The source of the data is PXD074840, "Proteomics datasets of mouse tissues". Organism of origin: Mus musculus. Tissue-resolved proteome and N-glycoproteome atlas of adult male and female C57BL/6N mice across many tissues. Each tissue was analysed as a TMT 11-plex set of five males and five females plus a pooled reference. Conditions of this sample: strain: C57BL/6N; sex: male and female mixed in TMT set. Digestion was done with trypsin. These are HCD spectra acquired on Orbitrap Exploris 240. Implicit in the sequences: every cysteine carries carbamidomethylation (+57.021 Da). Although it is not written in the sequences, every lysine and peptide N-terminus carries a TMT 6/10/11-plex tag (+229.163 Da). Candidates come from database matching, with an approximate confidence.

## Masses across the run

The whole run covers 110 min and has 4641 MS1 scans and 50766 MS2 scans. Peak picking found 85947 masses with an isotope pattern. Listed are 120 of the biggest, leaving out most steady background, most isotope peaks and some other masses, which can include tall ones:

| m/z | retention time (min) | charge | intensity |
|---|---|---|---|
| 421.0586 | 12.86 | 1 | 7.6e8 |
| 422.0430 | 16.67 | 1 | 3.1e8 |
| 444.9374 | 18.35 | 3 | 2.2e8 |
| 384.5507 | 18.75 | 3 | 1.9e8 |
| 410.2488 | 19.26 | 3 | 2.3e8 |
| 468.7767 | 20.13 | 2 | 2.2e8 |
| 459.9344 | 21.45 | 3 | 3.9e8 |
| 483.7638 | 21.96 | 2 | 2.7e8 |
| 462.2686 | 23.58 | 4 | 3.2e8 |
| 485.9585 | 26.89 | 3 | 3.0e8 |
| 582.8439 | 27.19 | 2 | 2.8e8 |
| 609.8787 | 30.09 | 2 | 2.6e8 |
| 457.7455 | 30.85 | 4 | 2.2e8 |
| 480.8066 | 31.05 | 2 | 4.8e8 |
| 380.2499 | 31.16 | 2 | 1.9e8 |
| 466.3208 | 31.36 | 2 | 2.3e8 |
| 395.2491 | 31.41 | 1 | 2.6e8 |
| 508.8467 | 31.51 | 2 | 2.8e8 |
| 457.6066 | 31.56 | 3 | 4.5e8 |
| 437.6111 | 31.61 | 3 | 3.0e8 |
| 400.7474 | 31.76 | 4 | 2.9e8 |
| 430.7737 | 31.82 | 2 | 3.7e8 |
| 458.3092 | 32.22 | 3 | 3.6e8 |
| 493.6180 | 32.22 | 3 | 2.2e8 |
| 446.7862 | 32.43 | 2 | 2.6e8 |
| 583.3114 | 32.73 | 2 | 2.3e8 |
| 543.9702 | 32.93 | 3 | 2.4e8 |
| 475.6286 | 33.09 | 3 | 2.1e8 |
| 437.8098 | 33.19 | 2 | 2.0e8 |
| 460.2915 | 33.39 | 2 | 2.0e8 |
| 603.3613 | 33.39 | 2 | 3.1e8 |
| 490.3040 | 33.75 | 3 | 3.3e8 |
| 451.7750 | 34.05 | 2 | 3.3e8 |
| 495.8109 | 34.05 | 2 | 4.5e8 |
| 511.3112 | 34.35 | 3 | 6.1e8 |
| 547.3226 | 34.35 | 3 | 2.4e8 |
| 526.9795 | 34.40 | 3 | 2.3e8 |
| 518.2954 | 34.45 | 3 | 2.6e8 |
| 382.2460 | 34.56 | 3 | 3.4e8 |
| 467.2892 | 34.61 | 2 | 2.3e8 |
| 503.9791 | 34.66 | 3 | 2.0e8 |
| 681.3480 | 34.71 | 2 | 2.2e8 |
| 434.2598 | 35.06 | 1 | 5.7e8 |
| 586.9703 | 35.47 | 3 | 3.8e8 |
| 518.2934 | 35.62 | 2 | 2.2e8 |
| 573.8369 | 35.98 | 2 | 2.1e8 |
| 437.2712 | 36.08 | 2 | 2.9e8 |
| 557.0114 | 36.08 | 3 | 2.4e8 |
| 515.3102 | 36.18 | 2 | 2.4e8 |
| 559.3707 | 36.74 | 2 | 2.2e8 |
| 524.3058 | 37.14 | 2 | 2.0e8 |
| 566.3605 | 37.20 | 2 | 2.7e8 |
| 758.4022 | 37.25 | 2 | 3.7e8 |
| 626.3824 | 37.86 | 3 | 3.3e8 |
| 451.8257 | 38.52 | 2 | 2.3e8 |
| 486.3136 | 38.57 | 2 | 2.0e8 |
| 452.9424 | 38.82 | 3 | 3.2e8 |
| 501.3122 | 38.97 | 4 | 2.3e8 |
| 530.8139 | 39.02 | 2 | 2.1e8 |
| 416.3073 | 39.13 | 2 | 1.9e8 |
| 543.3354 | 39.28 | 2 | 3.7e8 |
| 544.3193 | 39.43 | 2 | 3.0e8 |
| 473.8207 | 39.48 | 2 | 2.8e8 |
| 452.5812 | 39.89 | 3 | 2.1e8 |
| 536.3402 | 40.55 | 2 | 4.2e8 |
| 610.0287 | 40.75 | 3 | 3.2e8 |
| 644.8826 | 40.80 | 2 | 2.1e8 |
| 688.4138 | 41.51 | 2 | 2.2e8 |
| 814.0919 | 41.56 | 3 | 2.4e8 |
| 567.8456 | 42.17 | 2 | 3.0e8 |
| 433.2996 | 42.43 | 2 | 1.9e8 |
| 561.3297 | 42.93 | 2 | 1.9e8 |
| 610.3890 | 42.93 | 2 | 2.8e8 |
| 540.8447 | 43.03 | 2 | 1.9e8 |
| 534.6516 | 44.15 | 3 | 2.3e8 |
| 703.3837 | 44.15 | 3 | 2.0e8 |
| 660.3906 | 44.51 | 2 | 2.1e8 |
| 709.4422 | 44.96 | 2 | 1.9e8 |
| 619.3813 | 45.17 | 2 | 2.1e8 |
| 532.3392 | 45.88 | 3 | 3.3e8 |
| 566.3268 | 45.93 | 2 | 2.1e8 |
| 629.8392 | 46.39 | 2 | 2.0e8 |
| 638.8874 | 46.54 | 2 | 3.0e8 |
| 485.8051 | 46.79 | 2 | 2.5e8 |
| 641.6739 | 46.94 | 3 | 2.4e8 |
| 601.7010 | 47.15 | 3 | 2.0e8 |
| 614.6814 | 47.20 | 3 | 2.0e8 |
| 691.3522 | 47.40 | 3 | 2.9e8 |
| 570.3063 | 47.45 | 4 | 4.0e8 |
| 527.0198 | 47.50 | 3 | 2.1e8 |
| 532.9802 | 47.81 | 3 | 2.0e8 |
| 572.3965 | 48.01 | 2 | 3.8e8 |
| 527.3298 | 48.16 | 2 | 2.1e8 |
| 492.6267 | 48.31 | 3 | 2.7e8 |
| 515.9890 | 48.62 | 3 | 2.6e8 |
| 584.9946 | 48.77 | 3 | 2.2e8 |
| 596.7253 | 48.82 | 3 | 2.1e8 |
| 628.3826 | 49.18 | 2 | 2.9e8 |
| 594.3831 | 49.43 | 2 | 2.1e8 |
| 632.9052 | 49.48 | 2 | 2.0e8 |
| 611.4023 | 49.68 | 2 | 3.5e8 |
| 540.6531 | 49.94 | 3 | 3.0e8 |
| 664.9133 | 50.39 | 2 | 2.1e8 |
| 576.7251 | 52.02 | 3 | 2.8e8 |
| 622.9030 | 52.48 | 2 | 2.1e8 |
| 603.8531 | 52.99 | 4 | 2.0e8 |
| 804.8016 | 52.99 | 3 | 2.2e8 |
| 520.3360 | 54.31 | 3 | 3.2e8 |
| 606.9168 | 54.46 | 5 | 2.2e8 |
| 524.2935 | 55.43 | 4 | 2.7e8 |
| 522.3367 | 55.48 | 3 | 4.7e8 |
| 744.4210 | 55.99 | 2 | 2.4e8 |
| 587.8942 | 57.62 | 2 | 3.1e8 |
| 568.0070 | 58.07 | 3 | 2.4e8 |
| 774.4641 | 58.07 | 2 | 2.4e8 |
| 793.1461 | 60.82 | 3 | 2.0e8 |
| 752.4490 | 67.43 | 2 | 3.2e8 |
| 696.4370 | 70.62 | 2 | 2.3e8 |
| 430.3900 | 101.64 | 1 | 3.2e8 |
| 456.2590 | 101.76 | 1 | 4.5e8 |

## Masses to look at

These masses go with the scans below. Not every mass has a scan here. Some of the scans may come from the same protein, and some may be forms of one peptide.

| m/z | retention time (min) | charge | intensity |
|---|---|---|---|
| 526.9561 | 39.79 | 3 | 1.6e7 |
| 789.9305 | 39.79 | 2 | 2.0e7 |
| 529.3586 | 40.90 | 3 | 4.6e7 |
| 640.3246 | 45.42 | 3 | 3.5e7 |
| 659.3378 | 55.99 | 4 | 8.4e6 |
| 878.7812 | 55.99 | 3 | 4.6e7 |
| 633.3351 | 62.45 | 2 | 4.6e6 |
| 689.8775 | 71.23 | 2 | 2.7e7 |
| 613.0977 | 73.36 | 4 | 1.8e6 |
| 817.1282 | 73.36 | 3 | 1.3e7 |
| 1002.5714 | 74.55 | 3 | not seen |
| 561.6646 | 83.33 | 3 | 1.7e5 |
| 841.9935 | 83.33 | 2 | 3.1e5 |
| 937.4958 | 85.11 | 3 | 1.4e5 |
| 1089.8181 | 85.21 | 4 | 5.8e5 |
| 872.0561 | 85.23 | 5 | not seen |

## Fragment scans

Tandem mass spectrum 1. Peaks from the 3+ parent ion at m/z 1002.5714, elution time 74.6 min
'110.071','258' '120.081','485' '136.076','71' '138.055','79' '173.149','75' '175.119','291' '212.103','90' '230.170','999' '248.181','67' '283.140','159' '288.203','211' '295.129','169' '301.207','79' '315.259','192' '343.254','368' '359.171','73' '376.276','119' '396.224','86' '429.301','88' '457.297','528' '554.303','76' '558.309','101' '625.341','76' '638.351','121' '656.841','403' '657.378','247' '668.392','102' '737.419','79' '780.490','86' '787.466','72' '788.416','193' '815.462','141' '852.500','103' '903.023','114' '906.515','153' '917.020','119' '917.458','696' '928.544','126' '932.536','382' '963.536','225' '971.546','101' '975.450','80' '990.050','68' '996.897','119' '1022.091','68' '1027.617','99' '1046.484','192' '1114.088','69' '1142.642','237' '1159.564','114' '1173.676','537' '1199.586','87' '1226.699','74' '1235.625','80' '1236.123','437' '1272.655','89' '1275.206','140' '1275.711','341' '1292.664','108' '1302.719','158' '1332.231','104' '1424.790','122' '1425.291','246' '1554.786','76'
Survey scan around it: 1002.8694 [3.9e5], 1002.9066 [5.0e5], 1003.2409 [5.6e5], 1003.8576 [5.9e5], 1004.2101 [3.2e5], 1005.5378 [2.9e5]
Proposed peptide: LNPNFLVDFGKEPLGPALAHELR
Confidence in the match: high, 99%
Fragment matches: 110.071 is H immonium, 120.081 is F immonium, 175.119 is y(1), 212.103 is internal NP, 230.170 is cleaved tag, 288.203 is y(2), 315.259 is a(1), 343.254 is b(1), 359.171 is internal PNF, 429.301 is a(2), 457.297 is b(2), 554.303 is y(4), 625.341 is y(5), 668.392 is b(4), 787.466 is a(5), 815.462 is b(5), 852.500 is b(11)(2+), 906.515 is y(8), 917.020 is b(12)(2+), 928.544 is b(6), 932.536 is y(15)(2+), 963.536 is y(9), 990.050 is y(16)(2+), 996.897 is parent-17(3+), 1022.091 is b(14)(2+), 1027.617 is b(7), 1142.642 is b(8), 1173.676 is y(11), 1226.699 is b(19)(2+), 1275.206 is y(21)(2+), 1275.711 is y(21)(2+) isotope, 1302.719 is y(12), 1332.231 is y(22)(2+)

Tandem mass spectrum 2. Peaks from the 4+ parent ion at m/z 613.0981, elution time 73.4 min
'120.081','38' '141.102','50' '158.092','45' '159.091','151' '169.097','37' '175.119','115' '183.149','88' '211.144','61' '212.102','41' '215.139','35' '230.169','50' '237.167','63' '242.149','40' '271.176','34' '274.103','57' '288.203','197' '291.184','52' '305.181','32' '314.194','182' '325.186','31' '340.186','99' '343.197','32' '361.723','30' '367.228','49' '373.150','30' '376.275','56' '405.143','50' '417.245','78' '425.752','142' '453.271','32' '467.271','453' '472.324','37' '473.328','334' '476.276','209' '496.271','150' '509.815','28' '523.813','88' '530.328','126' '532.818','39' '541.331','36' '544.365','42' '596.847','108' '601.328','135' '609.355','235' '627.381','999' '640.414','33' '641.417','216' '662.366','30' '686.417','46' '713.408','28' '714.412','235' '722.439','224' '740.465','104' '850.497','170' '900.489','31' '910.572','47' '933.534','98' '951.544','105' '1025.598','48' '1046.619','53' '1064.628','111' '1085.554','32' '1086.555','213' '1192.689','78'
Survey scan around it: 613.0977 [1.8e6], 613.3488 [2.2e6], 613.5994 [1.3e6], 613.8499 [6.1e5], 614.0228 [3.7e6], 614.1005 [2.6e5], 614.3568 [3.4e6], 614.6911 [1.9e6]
Proposed peptide: HEIIQTLQMTDGLIPLEIR
Confidence in the match: high, 99%
Fragment matches: 158.092 is y(1)-17, 175.119 is y(1), 183.149 is internal IP-28, 211.144 is internal IP, 215.139 is internal TL, 230.169 is cleaved tag, 242.149 is internal IQ, 271.176 is y(2)-17, 274.103 is internal TDG, 288.203 is y(2), 305.181 is b(3)(2+), 314.194 is y(5)(2+), 325.186 is internal IQT-18, 340.186 is internal PLE, 343.197 is internal IQT, 361.723 is b(4)(2+), 367.228 is b(1), 405.143 is internal MTDG, 417.245 is y(3), 425.752 is b(5)(2+), 453.271 is internal IPLE, 467.271 is b(6)-18(2+), 476.276 is b(6)(2+), 496.271 is b(2), 523.813 is b(7)-18(2+), 530.328 is y(4), 532.818 is b(7)(2+), 596.847 is b(8)(2+), 609.355 is b(3), 627.381 is y(5), 662.366 is b(9)(2+), 722.439 is b(4), 740.465 is y(6), 850.497 is b(5), 910.572 is y(8), 933.534 is b(6)-18, 951.544 is b(6), 1025.598 is y(9), 1046.619 is b(7)-18, 1064.628 is b(7), 1192.689 is b(8)
Further peaks fit a co-eluting peptide: AWNIWADIPAPK [z=3] - 376.275 is y(1), 473.328 is y(2), 544.365 is y(3), 601.328 is b(3), 641.417 is y(4), 714.412 is b(4), 900.489 is b(5), 1086.555 is b(7)

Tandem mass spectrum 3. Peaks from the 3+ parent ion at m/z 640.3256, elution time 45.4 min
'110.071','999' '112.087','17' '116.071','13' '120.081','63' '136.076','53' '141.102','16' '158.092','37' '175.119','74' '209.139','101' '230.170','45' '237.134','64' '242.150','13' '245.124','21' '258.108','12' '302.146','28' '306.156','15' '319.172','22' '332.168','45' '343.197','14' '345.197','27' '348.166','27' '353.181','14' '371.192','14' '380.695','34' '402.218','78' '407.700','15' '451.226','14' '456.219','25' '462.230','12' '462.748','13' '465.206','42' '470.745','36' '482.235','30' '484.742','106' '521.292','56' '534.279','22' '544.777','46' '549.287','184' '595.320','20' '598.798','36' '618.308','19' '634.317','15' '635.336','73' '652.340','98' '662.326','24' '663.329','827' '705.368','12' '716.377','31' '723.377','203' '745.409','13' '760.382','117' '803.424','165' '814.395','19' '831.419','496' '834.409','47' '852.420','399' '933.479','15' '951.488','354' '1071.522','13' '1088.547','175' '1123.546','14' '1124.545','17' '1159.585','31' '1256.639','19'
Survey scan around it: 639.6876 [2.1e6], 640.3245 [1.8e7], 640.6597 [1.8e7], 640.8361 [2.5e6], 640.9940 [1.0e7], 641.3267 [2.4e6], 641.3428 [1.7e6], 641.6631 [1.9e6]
Proposed peptide: DGFNPAHVEAGLYGSR
Confidence in the match: high, 99%
Fragment matches: 110.071 is H immonium, 112.087 is R-17 immonium, 120.081 is F immonium, 136.076 is Y immonium, 158.092 is y(1)-17, 175.119 is y(1), 209.139 is internal HV-28, 230.170 is cleaved tag, 237.134 is internal HV, 242.150 is internal AGL, 245.124 is y(2)-17, 258.108 is internal EAG, 302.146 is y(3)-17, 306.156 is internal PAH, 319.172 is y(3), 345.197 is b(1), 371.192 is internal EAGL, 402.218 is b(2), 465.206 is y(4)-17, 482.235 is y(4), 484.742 is b(7)(2+), 521.292 is a(3), 534.279 is b(8)(2+), 544.777 is y(10)(2+), 549.287 is b(3), 595.320 is y(5), 598.798 is b(9)(2+), 634.317 is b(10)(2+), 635.336 is a(4), 652.340 is y(6), 663.329 is b(4), 705.368 is y(7)-18, 723.377 is y(7), 760.382 is b(5), 803.424 is a(6), 814.395 is b(6)-17, 831.419 is b(6), 834.409 is y(8)-18, 852.420 is y(8), 933.479 is y(9)-18, 951.488 is y(9), 1071.522 is y(10)-17, 1088.547 is y(10), 1159.585 is y(11), 1256.639 is y(12)

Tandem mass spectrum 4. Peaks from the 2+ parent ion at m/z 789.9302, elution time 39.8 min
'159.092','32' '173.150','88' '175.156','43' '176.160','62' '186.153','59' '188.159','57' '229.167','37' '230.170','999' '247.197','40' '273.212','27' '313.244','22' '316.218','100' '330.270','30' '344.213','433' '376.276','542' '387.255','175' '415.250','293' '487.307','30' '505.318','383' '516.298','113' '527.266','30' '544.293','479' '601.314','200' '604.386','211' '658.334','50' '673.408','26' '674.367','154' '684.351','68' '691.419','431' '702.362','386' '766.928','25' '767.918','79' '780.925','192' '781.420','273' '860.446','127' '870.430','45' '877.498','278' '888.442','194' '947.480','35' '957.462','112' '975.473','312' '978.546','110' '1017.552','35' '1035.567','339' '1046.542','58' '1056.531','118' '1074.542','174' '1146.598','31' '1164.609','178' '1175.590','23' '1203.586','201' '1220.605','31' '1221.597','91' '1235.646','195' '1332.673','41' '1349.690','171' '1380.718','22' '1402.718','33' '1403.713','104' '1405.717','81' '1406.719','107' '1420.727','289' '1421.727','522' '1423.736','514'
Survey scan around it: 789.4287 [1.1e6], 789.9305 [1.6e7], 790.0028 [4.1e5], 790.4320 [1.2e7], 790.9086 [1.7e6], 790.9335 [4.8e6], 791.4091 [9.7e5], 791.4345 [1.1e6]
Proposed peptide: NAEGTWSVEK
Confidence in the match: high, 99%
Fragment matches: 159.092 is W immonium, 230.170 is cleaved tag, 316.218 is a(1), 344.213 is b(1), 376.276 is y(1), 387.255 is a(2), 415.250 is b(2), 487.307 is y(2)-18, 505.318 is y(2), 516.298 is a(3), 527.266 is b(3)-17, 544.293 is b(3), 601.314 is b(4), 604.386 is y(3), 673.408 is y(4)-18, 674.367 is a(5), 684.351 is b(5)-18, 691.419 is y(4), 702.362 is b(5), 780.925 is parent-18(2+), 781.420 is parent-17(2+), 860.446 is a(6), 870.430 is b(6)-18, 877.498 is y(5), 888.442 is b(6), 947.480 is a(7), 957.462 is b(7)-18, 975.473 is b(7), 978.546 is y(6), 1017.552 is y(7)-18, 1035.567 is y(7), 1046.542 is a(8), 1056.531 is b(8)-18, 1074.542 is b(8), 1146.598 is y(8)-18, 1164.609 is y(8), 1175.590 is a(9), 1203.586 is b(9), 1235.646 is y(9)

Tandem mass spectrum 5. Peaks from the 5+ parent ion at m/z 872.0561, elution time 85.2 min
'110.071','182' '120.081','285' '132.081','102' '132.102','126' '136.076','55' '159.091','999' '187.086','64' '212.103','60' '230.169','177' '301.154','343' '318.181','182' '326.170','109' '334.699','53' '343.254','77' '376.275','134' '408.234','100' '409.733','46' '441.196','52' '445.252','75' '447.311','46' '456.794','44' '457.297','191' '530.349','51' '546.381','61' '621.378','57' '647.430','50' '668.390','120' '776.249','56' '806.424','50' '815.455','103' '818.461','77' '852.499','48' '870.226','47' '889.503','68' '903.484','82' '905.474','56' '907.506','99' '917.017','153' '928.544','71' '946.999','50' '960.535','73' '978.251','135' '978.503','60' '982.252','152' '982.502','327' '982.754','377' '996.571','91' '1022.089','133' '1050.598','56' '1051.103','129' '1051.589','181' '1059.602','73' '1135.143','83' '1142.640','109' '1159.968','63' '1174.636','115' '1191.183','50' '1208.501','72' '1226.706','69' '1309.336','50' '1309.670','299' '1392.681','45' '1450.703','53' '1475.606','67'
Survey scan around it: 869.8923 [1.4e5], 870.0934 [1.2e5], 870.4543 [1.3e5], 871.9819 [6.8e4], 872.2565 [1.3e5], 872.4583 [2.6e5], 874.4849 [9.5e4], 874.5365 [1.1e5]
Against scan 1, this peptide measures about 1350.55 Da heavier. Recurring here: that scan's b(4), b(5), b(6), b(8), b(11)(2+), b(12)(2+), b(14)(2+) and b(19)(2+).
Proposed peptide: LNPNFLVDFGKEPLGPALAHELRYPGGDCSSDIWI
Confidence in the match: fairly high, 90%
Fragment matches: 110.071 is H immonium, 120.081 is F immonium, 132.102 is y(1), 136.076 is Y immonium, 159.091 is W immonium, 212.103 is internal NP, 230.169 is cleaved tag, 318.181 is y(2), 343.254 is b(1), 457.297 is b(2), 668.390 is b(4), 815.455 is b(5), 852.499 is b(11)(2+), 917.017 is b(12)(2+), 928.544 is b(6), 996.571 is b(23)(3+), 1022.089 is b(14)(2+), 1050.598 is b(15)(2+), 1051.103 is b(15)(2+) isotope, 1142.640 is b(8), 1191.183 is b(18)(2+), 1226.706 is b(19)(2+), 1309.336 is b(32)(3+)

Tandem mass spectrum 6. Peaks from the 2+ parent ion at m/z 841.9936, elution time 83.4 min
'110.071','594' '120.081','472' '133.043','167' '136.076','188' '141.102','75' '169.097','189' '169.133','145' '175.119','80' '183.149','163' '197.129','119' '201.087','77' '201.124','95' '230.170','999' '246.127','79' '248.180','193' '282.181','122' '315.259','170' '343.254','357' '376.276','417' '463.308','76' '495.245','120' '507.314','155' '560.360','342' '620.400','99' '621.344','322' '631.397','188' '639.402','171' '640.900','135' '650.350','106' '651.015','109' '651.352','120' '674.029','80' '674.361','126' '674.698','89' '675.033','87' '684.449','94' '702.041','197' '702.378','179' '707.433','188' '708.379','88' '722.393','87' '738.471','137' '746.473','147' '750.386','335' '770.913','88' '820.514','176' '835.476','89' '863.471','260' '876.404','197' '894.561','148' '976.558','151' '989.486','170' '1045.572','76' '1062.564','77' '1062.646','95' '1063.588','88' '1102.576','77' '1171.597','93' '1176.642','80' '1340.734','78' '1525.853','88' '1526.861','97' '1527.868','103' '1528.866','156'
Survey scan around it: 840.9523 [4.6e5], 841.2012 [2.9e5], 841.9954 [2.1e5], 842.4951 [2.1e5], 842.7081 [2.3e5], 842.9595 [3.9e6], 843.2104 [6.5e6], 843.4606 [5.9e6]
Proposed peptide: LYDEIISLMK
Confidence in the match: high, 99%
Fragment matches: 136.076 is Y immonium, 230.170 is cleaved tag, 315.259 is a(1), 343.254 is b(1), 376.276 is y(1), 507.314 is y(2), 620.400 is y(3), 621.344 is b(3), 707.433 is y(4), 722.393 is a(4), 750.386 is b(4), 820.514 is y(5), 835.476 is a(5), 863.471 is b(5), 976.558 is b(6), 1045.572 is b(7)-18, 1062.646 is y(7), 1063.588 is b(7), 1340.734 is y(9)

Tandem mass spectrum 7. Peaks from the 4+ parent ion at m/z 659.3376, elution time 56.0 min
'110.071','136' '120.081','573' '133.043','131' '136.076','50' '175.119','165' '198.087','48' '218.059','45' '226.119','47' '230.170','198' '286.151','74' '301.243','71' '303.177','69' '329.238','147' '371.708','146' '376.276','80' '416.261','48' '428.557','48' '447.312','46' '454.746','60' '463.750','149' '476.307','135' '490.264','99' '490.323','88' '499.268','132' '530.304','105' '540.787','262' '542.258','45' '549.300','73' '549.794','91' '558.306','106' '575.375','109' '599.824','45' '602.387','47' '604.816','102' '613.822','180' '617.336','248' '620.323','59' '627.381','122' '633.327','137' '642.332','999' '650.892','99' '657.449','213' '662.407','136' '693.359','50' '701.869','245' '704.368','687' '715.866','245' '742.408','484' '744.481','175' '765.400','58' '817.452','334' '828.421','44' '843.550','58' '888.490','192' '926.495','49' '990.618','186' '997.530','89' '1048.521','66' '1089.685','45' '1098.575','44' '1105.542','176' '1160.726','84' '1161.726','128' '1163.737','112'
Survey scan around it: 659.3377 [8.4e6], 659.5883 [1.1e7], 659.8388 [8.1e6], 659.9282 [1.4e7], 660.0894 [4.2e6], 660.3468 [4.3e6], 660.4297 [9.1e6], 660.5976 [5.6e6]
Proposed peptide: FLHDPSATQGFVGCALSSNIQR
Confidence in the match: high, 99%
Fragment matches: 110.071 is H immonium, 120.081 is F immonium, 133.043 is C(cam) immonium, 175.119 is y(1), 218.059 is internal GC, 230.170 is cleaved tag, 286.151 is y(2)-17, 303.177 is y(2), 371.708 is b(4)(2+), 416.261 is y(3), 454.746 is b(6)-18(2+), 463.750 is b(6)(2+), 490.264 is b(7)-18(2+), 490.323 is b(2), 499.268 is b(7)(2+), 530.304 is y(4), 540.787 is b(8)-18(2+), 542.258 is internal PSATQG, 549.794 is b(8)(2+), 604.816 is b(9)-18(2+), 613.822 is b(9)(2+), 617.336 is y(5), 627.381 is b(3), 633.327 is b(10)-18(2+), 642.332 is b(10)(2+), 704.368 is y(6), 715.866 is b(11)(2+), 742.408 is b(4), 765.400 is b(12)(2+), 817.452 is y(7), 888.490 is y(8), 926.495 is b(6), 997.530 is b(7), 1048.521 is y(9), 1098.575 is b(8), 1105.542 is y(10)
Further peaks fit a co-eluting peptide: VFVSPLAK [z=2] - 376.276 is y(1), 447.312 is y(2), 476.307 is b(2), 575.375 is b(3), 657.449 is y(4), 662.407 is b(4), 744.481 is y(5), 843.550 is y(6), 990.618 is y(7)

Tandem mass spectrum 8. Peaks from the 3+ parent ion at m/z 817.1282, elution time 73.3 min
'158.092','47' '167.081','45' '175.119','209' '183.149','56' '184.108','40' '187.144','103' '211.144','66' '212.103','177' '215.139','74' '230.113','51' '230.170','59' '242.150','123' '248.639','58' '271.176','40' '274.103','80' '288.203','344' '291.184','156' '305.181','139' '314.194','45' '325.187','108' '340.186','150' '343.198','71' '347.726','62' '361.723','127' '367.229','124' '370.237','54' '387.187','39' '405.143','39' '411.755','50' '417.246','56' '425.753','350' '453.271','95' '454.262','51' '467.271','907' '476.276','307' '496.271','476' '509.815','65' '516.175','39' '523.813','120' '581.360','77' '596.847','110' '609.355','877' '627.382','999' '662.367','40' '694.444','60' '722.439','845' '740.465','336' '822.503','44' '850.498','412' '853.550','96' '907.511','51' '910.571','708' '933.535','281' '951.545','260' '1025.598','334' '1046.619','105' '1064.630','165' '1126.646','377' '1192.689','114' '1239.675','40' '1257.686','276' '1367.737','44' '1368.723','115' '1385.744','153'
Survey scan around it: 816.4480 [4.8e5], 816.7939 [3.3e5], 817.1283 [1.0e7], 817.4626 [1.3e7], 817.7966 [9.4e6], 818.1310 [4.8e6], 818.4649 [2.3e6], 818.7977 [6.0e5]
Same neutral mass as scan 2, in a different charge state and at about the same time. The peaks in common include scan 2's y(1), y(2), y(3), y(5), y(5)(2+), y(6), y(8) and y(9).
Proposed peptide: HEIIQTLQMTDGLIPLEIR
Confidence in the match: high, 99%
Fragment matches: 158.092 is y(1)-17, 175.119 is y(1), 183.149 is internal IP-28, 187.144 is internal TL-28, 211.144 is internal IP, 212.103 is internal QT-18, 215.139 is internal TL, 230.113 is internal QT, 230.170 is cleaved tag, 242.150 is internal IQ, 248.639 is b(2)(2+), 271.176 is y(2)-17, 274.103 is internal TDG, 288.203 is y(2), 305.181 is b(3)(2+), 314.194 is y(5)(2+), 325.187 is internal IQT-18, 340.186 is internal PLE, 343.198 is internal IQT, 361.723 is b(4)(2+), 367.229 is b(1), 387.187 is internal TDGL, 405.143 is internal MTDG, 417.246 is y(3), 425.753 is b(5)(2+), 453.271 is internal IPLE, 467.271 is b(6)-18(2+), 476.276 is b(6)(2+), 496.271 is b(2), 523.813 is b(7)-18(2+), 581.360 is a(3), 596.847 is b(8)(2+), 609.355 is b(3), 627.382 is y(5), 662.367 is b(9)(2+), 694.444 is a(4), 722.439 is b(4), 740.465 is y(6), 822.503 is a(5), 850.498 is b(5), 853.550 is y(7), 910.571 is y(8), 933.535 is b(6)-18, 951.545 is b(6), 1025.598 is y(9), 1046.619 is b(7)-18, 1064.630 is b(7), 1126.646 is y(10), 1192.689 is b(8), 1239.675 is y(11)-18, 1257.686 is y(11), 1367.737 is y(12)-18, 1368.723 is y(12)-17, 1385.744 is y(12)

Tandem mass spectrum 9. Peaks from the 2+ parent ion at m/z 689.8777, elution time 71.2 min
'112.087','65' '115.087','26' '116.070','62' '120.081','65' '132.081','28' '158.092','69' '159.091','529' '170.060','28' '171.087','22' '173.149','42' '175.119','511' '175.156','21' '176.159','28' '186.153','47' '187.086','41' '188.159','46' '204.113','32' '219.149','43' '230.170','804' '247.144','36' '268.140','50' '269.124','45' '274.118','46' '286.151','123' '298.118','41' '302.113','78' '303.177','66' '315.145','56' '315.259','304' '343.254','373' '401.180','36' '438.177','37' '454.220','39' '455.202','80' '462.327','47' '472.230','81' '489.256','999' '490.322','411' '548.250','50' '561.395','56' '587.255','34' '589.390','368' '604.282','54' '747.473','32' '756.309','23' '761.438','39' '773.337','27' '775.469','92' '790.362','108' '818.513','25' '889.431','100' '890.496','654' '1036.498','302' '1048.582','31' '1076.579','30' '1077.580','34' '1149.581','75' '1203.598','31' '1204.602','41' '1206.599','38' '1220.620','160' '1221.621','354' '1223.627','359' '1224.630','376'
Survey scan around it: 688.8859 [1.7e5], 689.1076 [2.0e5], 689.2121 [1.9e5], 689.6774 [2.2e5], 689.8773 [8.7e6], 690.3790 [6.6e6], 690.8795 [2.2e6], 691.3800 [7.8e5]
Proposed peptide: IFVWDWQR
Confidence in the match: high, 99%
Fragment matches: 112.087 is R-17 immonium, 120.081 is F immonium, 158.092 is y(1)-17, 159.091 is W immonium, 175.119 is y(1), 219.149 is internal FV-28, 230.170 is cleaved tag, 247.144 is internal FV, 274.118 is internal WD-28, 286.151 is y(2)-17, 302.113 is internal WD, 303.177 is y(2), 315.145 is internal WQ, 315.259 is a(1), 343.254 is b(1), 401.180 is internal VWD, 462.327 is a(2), 472.230 is y(3)-17, 489.256 is y(3), 490.322 is b(2), 548.250 is internal FVWD, 561.395 is a(3), 587.255 is y(4)-17, 589.390 is b(3), 604.282 is y(4), 747.473 is a(4), 773.337 is y(5)-17, 775.469 is b(4), 790.362 is y(5), 889.431 is y(6), 890.496 is b(5), 1036.498 is y(7), 1048.582 is a(6), 1076.579 is b(6), 1077.580 is b(6) isotope

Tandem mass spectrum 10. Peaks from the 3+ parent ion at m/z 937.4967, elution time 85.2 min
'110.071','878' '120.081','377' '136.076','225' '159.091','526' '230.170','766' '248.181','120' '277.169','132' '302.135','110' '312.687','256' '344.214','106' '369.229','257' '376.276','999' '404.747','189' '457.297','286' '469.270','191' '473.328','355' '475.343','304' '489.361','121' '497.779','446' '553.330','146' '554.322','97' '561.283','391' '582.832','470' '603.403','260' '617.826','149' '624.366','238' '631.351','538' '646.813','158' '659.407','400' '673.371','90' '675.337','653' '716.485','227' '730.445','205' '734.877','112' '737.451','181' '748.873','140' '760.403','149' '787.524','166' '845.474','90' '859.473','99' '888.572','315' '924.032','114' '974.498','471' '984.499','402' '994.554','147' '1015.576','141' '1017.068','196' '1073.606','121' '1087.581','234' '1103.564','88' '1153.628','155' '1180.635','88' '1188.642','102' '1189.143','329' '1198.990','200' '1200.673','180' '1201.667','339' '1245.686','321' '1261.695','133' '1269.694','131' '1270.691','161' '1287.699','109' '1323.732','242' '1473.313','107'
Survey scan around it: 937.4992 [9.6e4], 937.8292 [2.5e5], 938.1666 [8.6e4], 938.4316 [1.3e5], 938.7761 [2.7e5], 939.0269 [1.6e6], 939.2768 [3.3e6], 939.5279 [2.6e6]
Proposed peptide: NIPEWDHLDFIWGLDAPWK
Confidence in the match: high, 98%
Fragment matches: 110.071 is H immonium, 120.081 is F immonium, 159.091 is W immonium, 230.170 is cleaved tag, 344.214 is b(1), 376.276 is y(1), 457.297 is b(2), 561.283 is b(7)(2+), 617.826 is b(8)(2+), 659.407 is y(3), 675.337 is b(9)(2+), 730.445 is y(4), 748.873 is b(10)(2+), 845.474 is y(5), 974.498 is b(14)-18(2+), 984.499 is b(6), 1015.576 is y(7), 1201.667 is y(8)

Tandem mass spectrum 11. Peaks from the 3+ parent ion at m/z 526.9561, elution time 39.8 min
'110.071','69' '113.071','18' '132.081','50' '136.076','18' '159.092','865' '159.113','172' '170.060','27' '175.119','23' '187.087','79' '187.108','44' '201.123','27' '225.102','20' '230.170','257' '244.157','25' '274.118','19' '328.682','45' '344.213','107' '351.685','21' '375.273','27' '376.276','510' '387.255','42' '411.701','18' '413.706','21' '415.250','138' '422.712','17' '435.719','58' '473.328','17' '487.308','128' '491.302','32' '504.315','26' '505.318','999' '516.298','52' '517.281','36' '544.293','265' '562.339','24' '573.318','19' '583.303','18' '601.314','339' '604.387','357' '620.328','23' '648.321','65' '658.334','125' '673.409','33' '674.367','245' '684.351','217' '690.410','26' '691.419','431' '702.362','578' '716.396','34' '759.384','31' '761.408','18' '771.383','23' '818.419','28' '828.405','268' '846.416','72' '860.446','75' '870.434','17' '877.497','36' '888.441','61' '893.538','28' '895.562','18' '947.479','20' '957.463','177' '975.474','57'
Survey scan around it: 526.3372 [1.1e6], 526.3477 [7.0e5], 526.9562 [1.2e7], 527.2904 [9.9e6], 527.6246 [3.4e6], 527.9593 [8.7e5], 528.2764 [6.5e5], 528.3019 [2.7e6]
Same neutral mass as scan 4, at another charge and at about the same time. Shared peaks include scan 4's b(5), b(6), b(7), y(1), y(2), y(3), y(4) and y(5).
Proposed peptide: NAEGTWSVEK
Confidence in the match: high, 99%
Fragment matches: 159.092 is W immonium, 159.113 is internal SV-28, 187.108 is internal SV, 230.170 is cleaved tag, 244.157 is y(2)-18(2+), 274.118 is internal WS, 344.213 is b(1), 376.276 is y(1), 387.255 is a(2), 415.250 is b(2), 487.308 is y(2)-18, 505.318 is y(2), 516.298 is a(3), 544.293 is b(3), 573.318 is a(4), 583.303 is b(4)-18, 601.314 is b(4), 604.387 is y(3), 673.409 is y(4)-18, 674.367 is a(5), 684.351 is b(5)-18, 691.419 is y(4), 702.362 is b(5), 860.446 is a(6), 870.434 is b(6)-18, 877.497 is y(5), 888.441 is b(6), 947.479 is a(7), 957.463 is b(7)-18, 975.474 is b(7)

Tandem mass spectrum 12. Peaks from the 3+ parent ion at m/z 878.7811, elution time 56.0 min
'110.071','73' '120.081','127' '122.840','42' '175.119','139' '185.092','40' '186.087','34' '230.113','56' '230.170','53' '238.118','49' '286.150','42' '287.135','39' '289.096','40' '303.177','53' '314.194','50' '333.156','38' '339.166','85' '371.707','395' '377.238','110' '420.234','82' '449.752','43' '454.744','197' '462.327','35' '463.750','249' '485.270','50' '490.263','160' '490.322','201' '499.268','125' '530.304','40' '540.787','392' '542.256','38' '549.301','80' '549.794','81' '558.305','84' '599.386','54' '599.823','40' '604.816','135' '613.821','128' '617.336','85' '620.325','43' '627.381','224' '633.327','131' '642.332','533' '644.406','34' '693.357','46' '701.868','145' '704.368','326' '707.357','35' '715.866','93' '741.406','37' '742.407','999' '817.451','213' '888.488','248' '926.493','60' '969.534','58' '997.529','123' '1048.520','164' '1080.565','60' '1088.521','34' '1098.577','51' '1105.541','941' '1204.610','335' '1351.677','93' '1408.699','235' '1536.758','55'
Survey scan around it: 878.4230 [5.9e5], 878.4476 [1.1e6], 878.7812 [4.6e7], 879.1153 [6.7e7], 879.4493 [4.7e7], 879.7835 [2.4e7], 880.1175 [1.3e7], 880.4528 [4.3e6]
Same neutral mass as scan 7, in a different charge state and at about the same time. The peaks in common include that scan's y(2), y(4), y(5), y(6), y(7), y(8), y(9) and y(10).
Proposed peptide: FLHDPSATQGFVGCALSSNIQR
Confidence in the match: high, 99%
Fragment matches: 110.071 is H immonium, 120.081 is F immonium, 175.119 is y(1), 185.092 is internal PS, 186.087 is internal QG, 230.113 is internal TQ, 230.170 is cleaved tag, 286.150 is y(2)-17, 287.135 is internal TQG, 289.096 is internal GCA, 303.177 is y(2), 314.194 is b(3)(2+), 333.156 is internal QGF, 371.707 is b(4)(2+), 377.238 is b(1), 420.234 is b(5)(2+), 454.744 is b(6)-18(2+), 462.327 is a(2), 463.750 is b(6)(2+), 490.263 is b(7)-18(2+), 490.322 is b(2), 499.268 is b(7)(2+), 530.304 is y(4), 540.787 is b(8)-18(2+), 542.256 is internal PSATQG, 549.794 is b(8)(2+), 599.386 is a(3), 604.816 is b(9)-18(2+), 613.821 is b(9)(2+), 617.336 is y(5), 627.381 is b(3), 633.327 is b(10)-18(2+), 642.332 is b(10)(2+), 704.368 is y(6), 707.357 is b(11)-17(2+), 715.866 is b(11)(2+), 742.407 is b(4), 817.451 is y(7), 888.488 is y(8), 926.493 is b(6), 969.534 is a(7), 997.529 is b(7), 1048.520 is y(9), 1080.565 is b(8)-18, 1088.521 is y(10)-17, 1098.577 is b(8), 1105.541 is y(10), 1204.610 is y(11), 1351.677 is y(12), 1408.699 is y(13), 1536.758 is y(14)

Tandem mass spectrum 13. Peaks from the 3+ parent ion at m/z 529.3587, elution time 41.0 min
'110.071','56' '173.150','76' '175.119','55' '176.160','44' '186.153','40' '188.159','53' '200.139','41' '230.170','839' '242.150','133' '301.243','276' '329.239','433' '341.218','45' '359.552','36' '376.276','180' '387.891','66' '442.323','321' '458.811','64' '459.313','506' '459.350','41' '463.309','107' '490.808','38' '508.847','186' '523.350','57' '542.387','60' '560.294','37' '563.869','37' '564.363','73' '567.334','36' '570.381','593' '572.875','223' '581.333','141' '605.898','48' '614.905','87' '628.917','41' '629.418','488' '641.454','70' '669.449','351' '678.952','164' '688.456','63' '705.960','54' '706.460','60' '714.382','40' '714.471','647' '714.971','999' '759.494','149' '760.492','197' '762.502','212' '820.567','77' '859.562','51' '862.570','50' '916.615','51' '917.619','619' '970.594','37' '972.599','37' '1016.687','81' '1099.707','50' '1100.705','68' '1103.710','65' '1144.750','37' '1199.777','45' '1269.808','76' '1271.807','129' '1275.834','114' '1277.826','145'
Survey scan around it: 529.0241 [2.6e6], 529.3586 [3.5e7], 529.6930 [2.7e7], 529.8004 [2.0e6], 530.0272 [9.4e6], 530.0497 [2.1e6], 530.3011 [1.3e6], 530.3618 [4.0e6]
Proposed peptide: VIQVPSKK
Confidence in the match: high, 98%
Fragment matches: 230.170 is cleaved tag, 242.150 is internal IQ, 301.243 is a(1), 329.239 is b(1), 341.218 is internal IQV, 376.276 is y(1), 442.323 is b(2), 459.313 is y(4)(2+), 508.847 is y(5)(2+), 523.350 is parent-18(3+), 542.387 is a(3), 563.869 is y(6)-18(2+), 564.363 is y(6)-17(2+), 570.381 is b(3), 572.875 is y(6)(2+), 605.898 is b(7)(2+), 629.418 is y(7)(2+), 641.454 is a(4), 669.449 is b(4), 820.567 is y(3), 917.619 is y(4), 1016.687 is y(5), 1144.750 is y(6)

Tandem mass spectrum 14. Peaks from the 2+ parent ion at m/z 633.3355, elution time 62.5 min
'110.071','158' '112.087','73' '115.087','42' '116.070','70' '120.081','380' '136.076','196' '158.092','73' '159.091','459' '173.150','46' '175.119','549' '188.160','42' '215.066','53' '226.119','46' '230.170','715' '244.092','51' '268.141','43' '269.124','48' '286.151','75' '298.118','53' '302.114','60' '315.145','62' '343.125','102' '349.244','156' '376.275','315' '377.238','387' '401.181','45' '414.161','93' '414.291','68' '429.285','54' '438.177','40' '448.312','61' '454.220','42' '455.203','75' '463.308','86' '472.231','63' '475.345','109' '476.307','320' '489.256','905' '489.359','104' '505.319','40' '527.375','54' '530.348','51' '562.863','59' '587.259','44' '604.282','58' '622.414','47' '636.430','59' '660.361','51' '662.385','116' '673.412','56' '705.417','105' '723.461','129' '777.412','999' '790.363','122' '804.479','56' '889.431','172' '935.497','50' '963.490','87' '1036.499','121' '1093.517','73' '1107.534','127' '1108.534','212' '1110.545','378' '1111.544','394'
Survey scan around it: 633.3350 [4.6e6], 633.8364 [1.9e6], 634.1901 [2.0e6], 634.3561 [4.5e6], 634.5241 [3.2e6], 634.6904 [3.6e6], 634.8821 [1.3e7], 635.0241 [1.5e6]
Compared with scan 9, the neutral mass is about 113.08 Da lighter. Shared peaks include scan 9's y(1), y(3), y(4), y(5) and y(6). Shifted by that mass: scan 9's b(2) to 377.238 (b(1) here), b(3) to 476.307 (b(2) here), b(4) to 662.385 (b(3) here), b(5) to 777.412 (b(4) here), b(6) to 963.490 (b(5) here).
Proposed peptide: FVWDWQR
Confidence in the match: high, 99%
Fragment matches: 112.087 is R-17 immonium, 120.081 is F immonium, 158.092 is y(1)-17, 159.091 is W immonium, 175.119 is y(1), 230.170 is cleaved tag, 286.151 is y(2)-17, 302.114 is internal WD, 315.145 is internal WQ, 349.244 is a(1), 377.238 is b(1), 401.181 is internal VWD, 448.312 is a(2), 472.231 is y(3)-17, 476.307 is b(2), 489.256 is y(3), 587.259 is y(4)-17, 604.282 is y(4), 662.385 is b(3), 777.412 is b(4), 790.363 is y(5), 889.431 is y(6), 935.497 is a(5), 963.490 is b(5)

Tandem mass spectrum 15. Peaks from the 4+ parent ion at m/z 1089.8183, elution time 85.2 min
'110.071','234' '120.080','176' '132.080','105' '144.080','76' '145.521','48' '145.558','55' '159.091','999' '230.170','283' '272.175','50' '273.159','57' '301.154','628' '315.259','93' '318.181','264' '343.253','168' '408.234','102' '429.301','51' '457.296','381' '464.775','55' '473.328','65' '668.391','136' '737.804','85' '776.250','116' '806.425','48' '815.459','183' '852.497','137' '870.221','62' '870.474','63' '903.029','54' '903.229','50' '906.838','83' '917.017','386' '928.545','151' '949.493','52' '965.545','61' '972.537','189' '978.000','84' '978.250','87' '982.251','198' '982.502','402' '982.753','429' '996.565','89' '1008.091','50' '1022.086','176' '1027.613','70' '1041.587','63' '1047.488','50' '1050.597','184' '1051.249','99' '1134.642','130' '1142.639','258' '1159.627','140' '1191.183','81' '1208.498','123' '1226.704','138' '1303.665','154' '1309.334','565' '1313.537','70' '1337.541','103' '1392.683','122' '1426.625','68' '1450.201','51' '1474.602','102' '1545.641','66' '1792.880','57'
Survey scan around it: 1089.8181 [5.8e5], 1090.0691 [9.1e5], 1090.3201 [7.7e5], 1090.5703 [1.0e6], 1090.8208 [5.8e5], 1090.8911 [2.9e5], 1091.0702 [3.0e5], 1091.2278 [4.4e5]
Same neutral mass as scan 5, in a different charge state and at about the same time. The peaks in common include scan 5's b(12)(2+), b(14)(2+), b(15)(2+), b(18)(2+), b(19)(2+), b(23)(3+), b(32)(3+) and y(2).
Proposed peptide: LNPNFLVDFGKEPLGPALAHELRYPGGDCSSDIWI
Confidence in the match: high, 99%
Fragment matches: 110.071 is H immonium, 120.080 is F immonium, 159.091 is W immonium, 230.170 is cleaved tag, 315.259 is a(1), 318.181 is y(2), 343.253 is b(1), 429.301 is a(2), 457.296 is b(2), 668.391 is b(4), 815.459 is b(5), 852.497 is b(11)(2+), 906.838 is b(21)(3+), 917.017 is b(12)(2+), 928.545 is b(6), 965.545 is b(13)(2+), 996.565 is b(23)(3+), 1022.086 is b(14)(2+), 1027.613 is b(7), 1041.587 is b(15)-18(2+), 1050.597 is b(15)(2+), 1134.642 is b(17)(2+), 1142.639 is b(8), 1159.627 is b(28)(3+), 1191.183 is b(18)(2+), 1226.704 is b(19)(2+), 1309.334 is b(32)(3+)

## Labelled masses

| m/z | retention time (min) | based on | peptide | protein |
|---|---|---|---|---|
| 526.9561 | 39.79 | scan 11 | NAEGTWSVEK | Selenbp1 |
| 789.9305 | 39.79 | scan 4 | NAEGTWSVEK | Selenbp1 |
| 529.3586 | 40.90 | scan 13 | VIQVPSKK | Selenbp1 (or a close relative) |
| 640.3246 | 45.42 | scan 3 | DGFNPAHVEAGLYGSR | Selenbp1 (or a close relative) |
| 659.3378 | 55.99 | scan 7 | FLHDPSATQGFVGCALSSNIQR | Selenbp1 (or a close relative) |
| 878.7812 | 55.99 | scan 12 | FLHDPSATQGFVGCALSSNIQR | Selenbp1 (or a close relative) |
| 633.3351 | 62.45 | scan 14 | FVWDWQR | Selenbp1 (or a close relative) |
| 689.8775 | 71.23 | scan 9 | IFVWDWQR | Selenbp1 (or a close relative) |
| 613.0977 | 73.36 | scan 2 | HEIIQTLQMTDGLIPLEIR | Selenbp1 (or a close relative) |
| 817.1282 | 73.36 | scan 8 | HEIIQTLQMTDGLIPLEIR | Selenbp1 (or a close relative) |
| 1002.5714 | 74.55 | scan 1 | LNPNFLVDFGKEPLGPALAHELR | Selenbp1 (or a close relative) |
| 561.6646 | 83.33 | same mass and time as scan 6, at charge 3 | LYDEIISLMK | Lipa |
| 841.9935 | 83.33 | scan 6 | LYDEIISLMK | Lipa |
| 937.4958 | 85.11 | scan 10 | NIPEWDHLDFIWGLDAPWK | Lipa |
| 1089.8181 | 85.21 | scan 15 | LNPNFLVDFGKEPLGPALAHELRYPGGDCSSDIWI | Selenbp1 (or a close relative) |
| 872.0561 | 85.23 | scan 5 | LNPNFLVDFGKEPLGPALAHELRYPGGDCSSDIWI | Selenbp1 (or a close relative) |

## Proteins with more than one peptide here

- Scans 1, 2, 3, 4, 5, 7, 8, 9, 11, 12, 13, 14 and 15: 9 peptides of Methanethiol oxidase (Selenbp1, P17563). These scans cover residues 212-276, 280-297 and 438-472 of its 472 residues. 8 of the peptides could also come from a close relative.
- Scans 6 and 10: 2 peptides of Lysosomal acid lipase/cholesteryl ester hydrolase (Lipa, Q9Z0M5). These scans cover residues 366-394 of its 397 residues.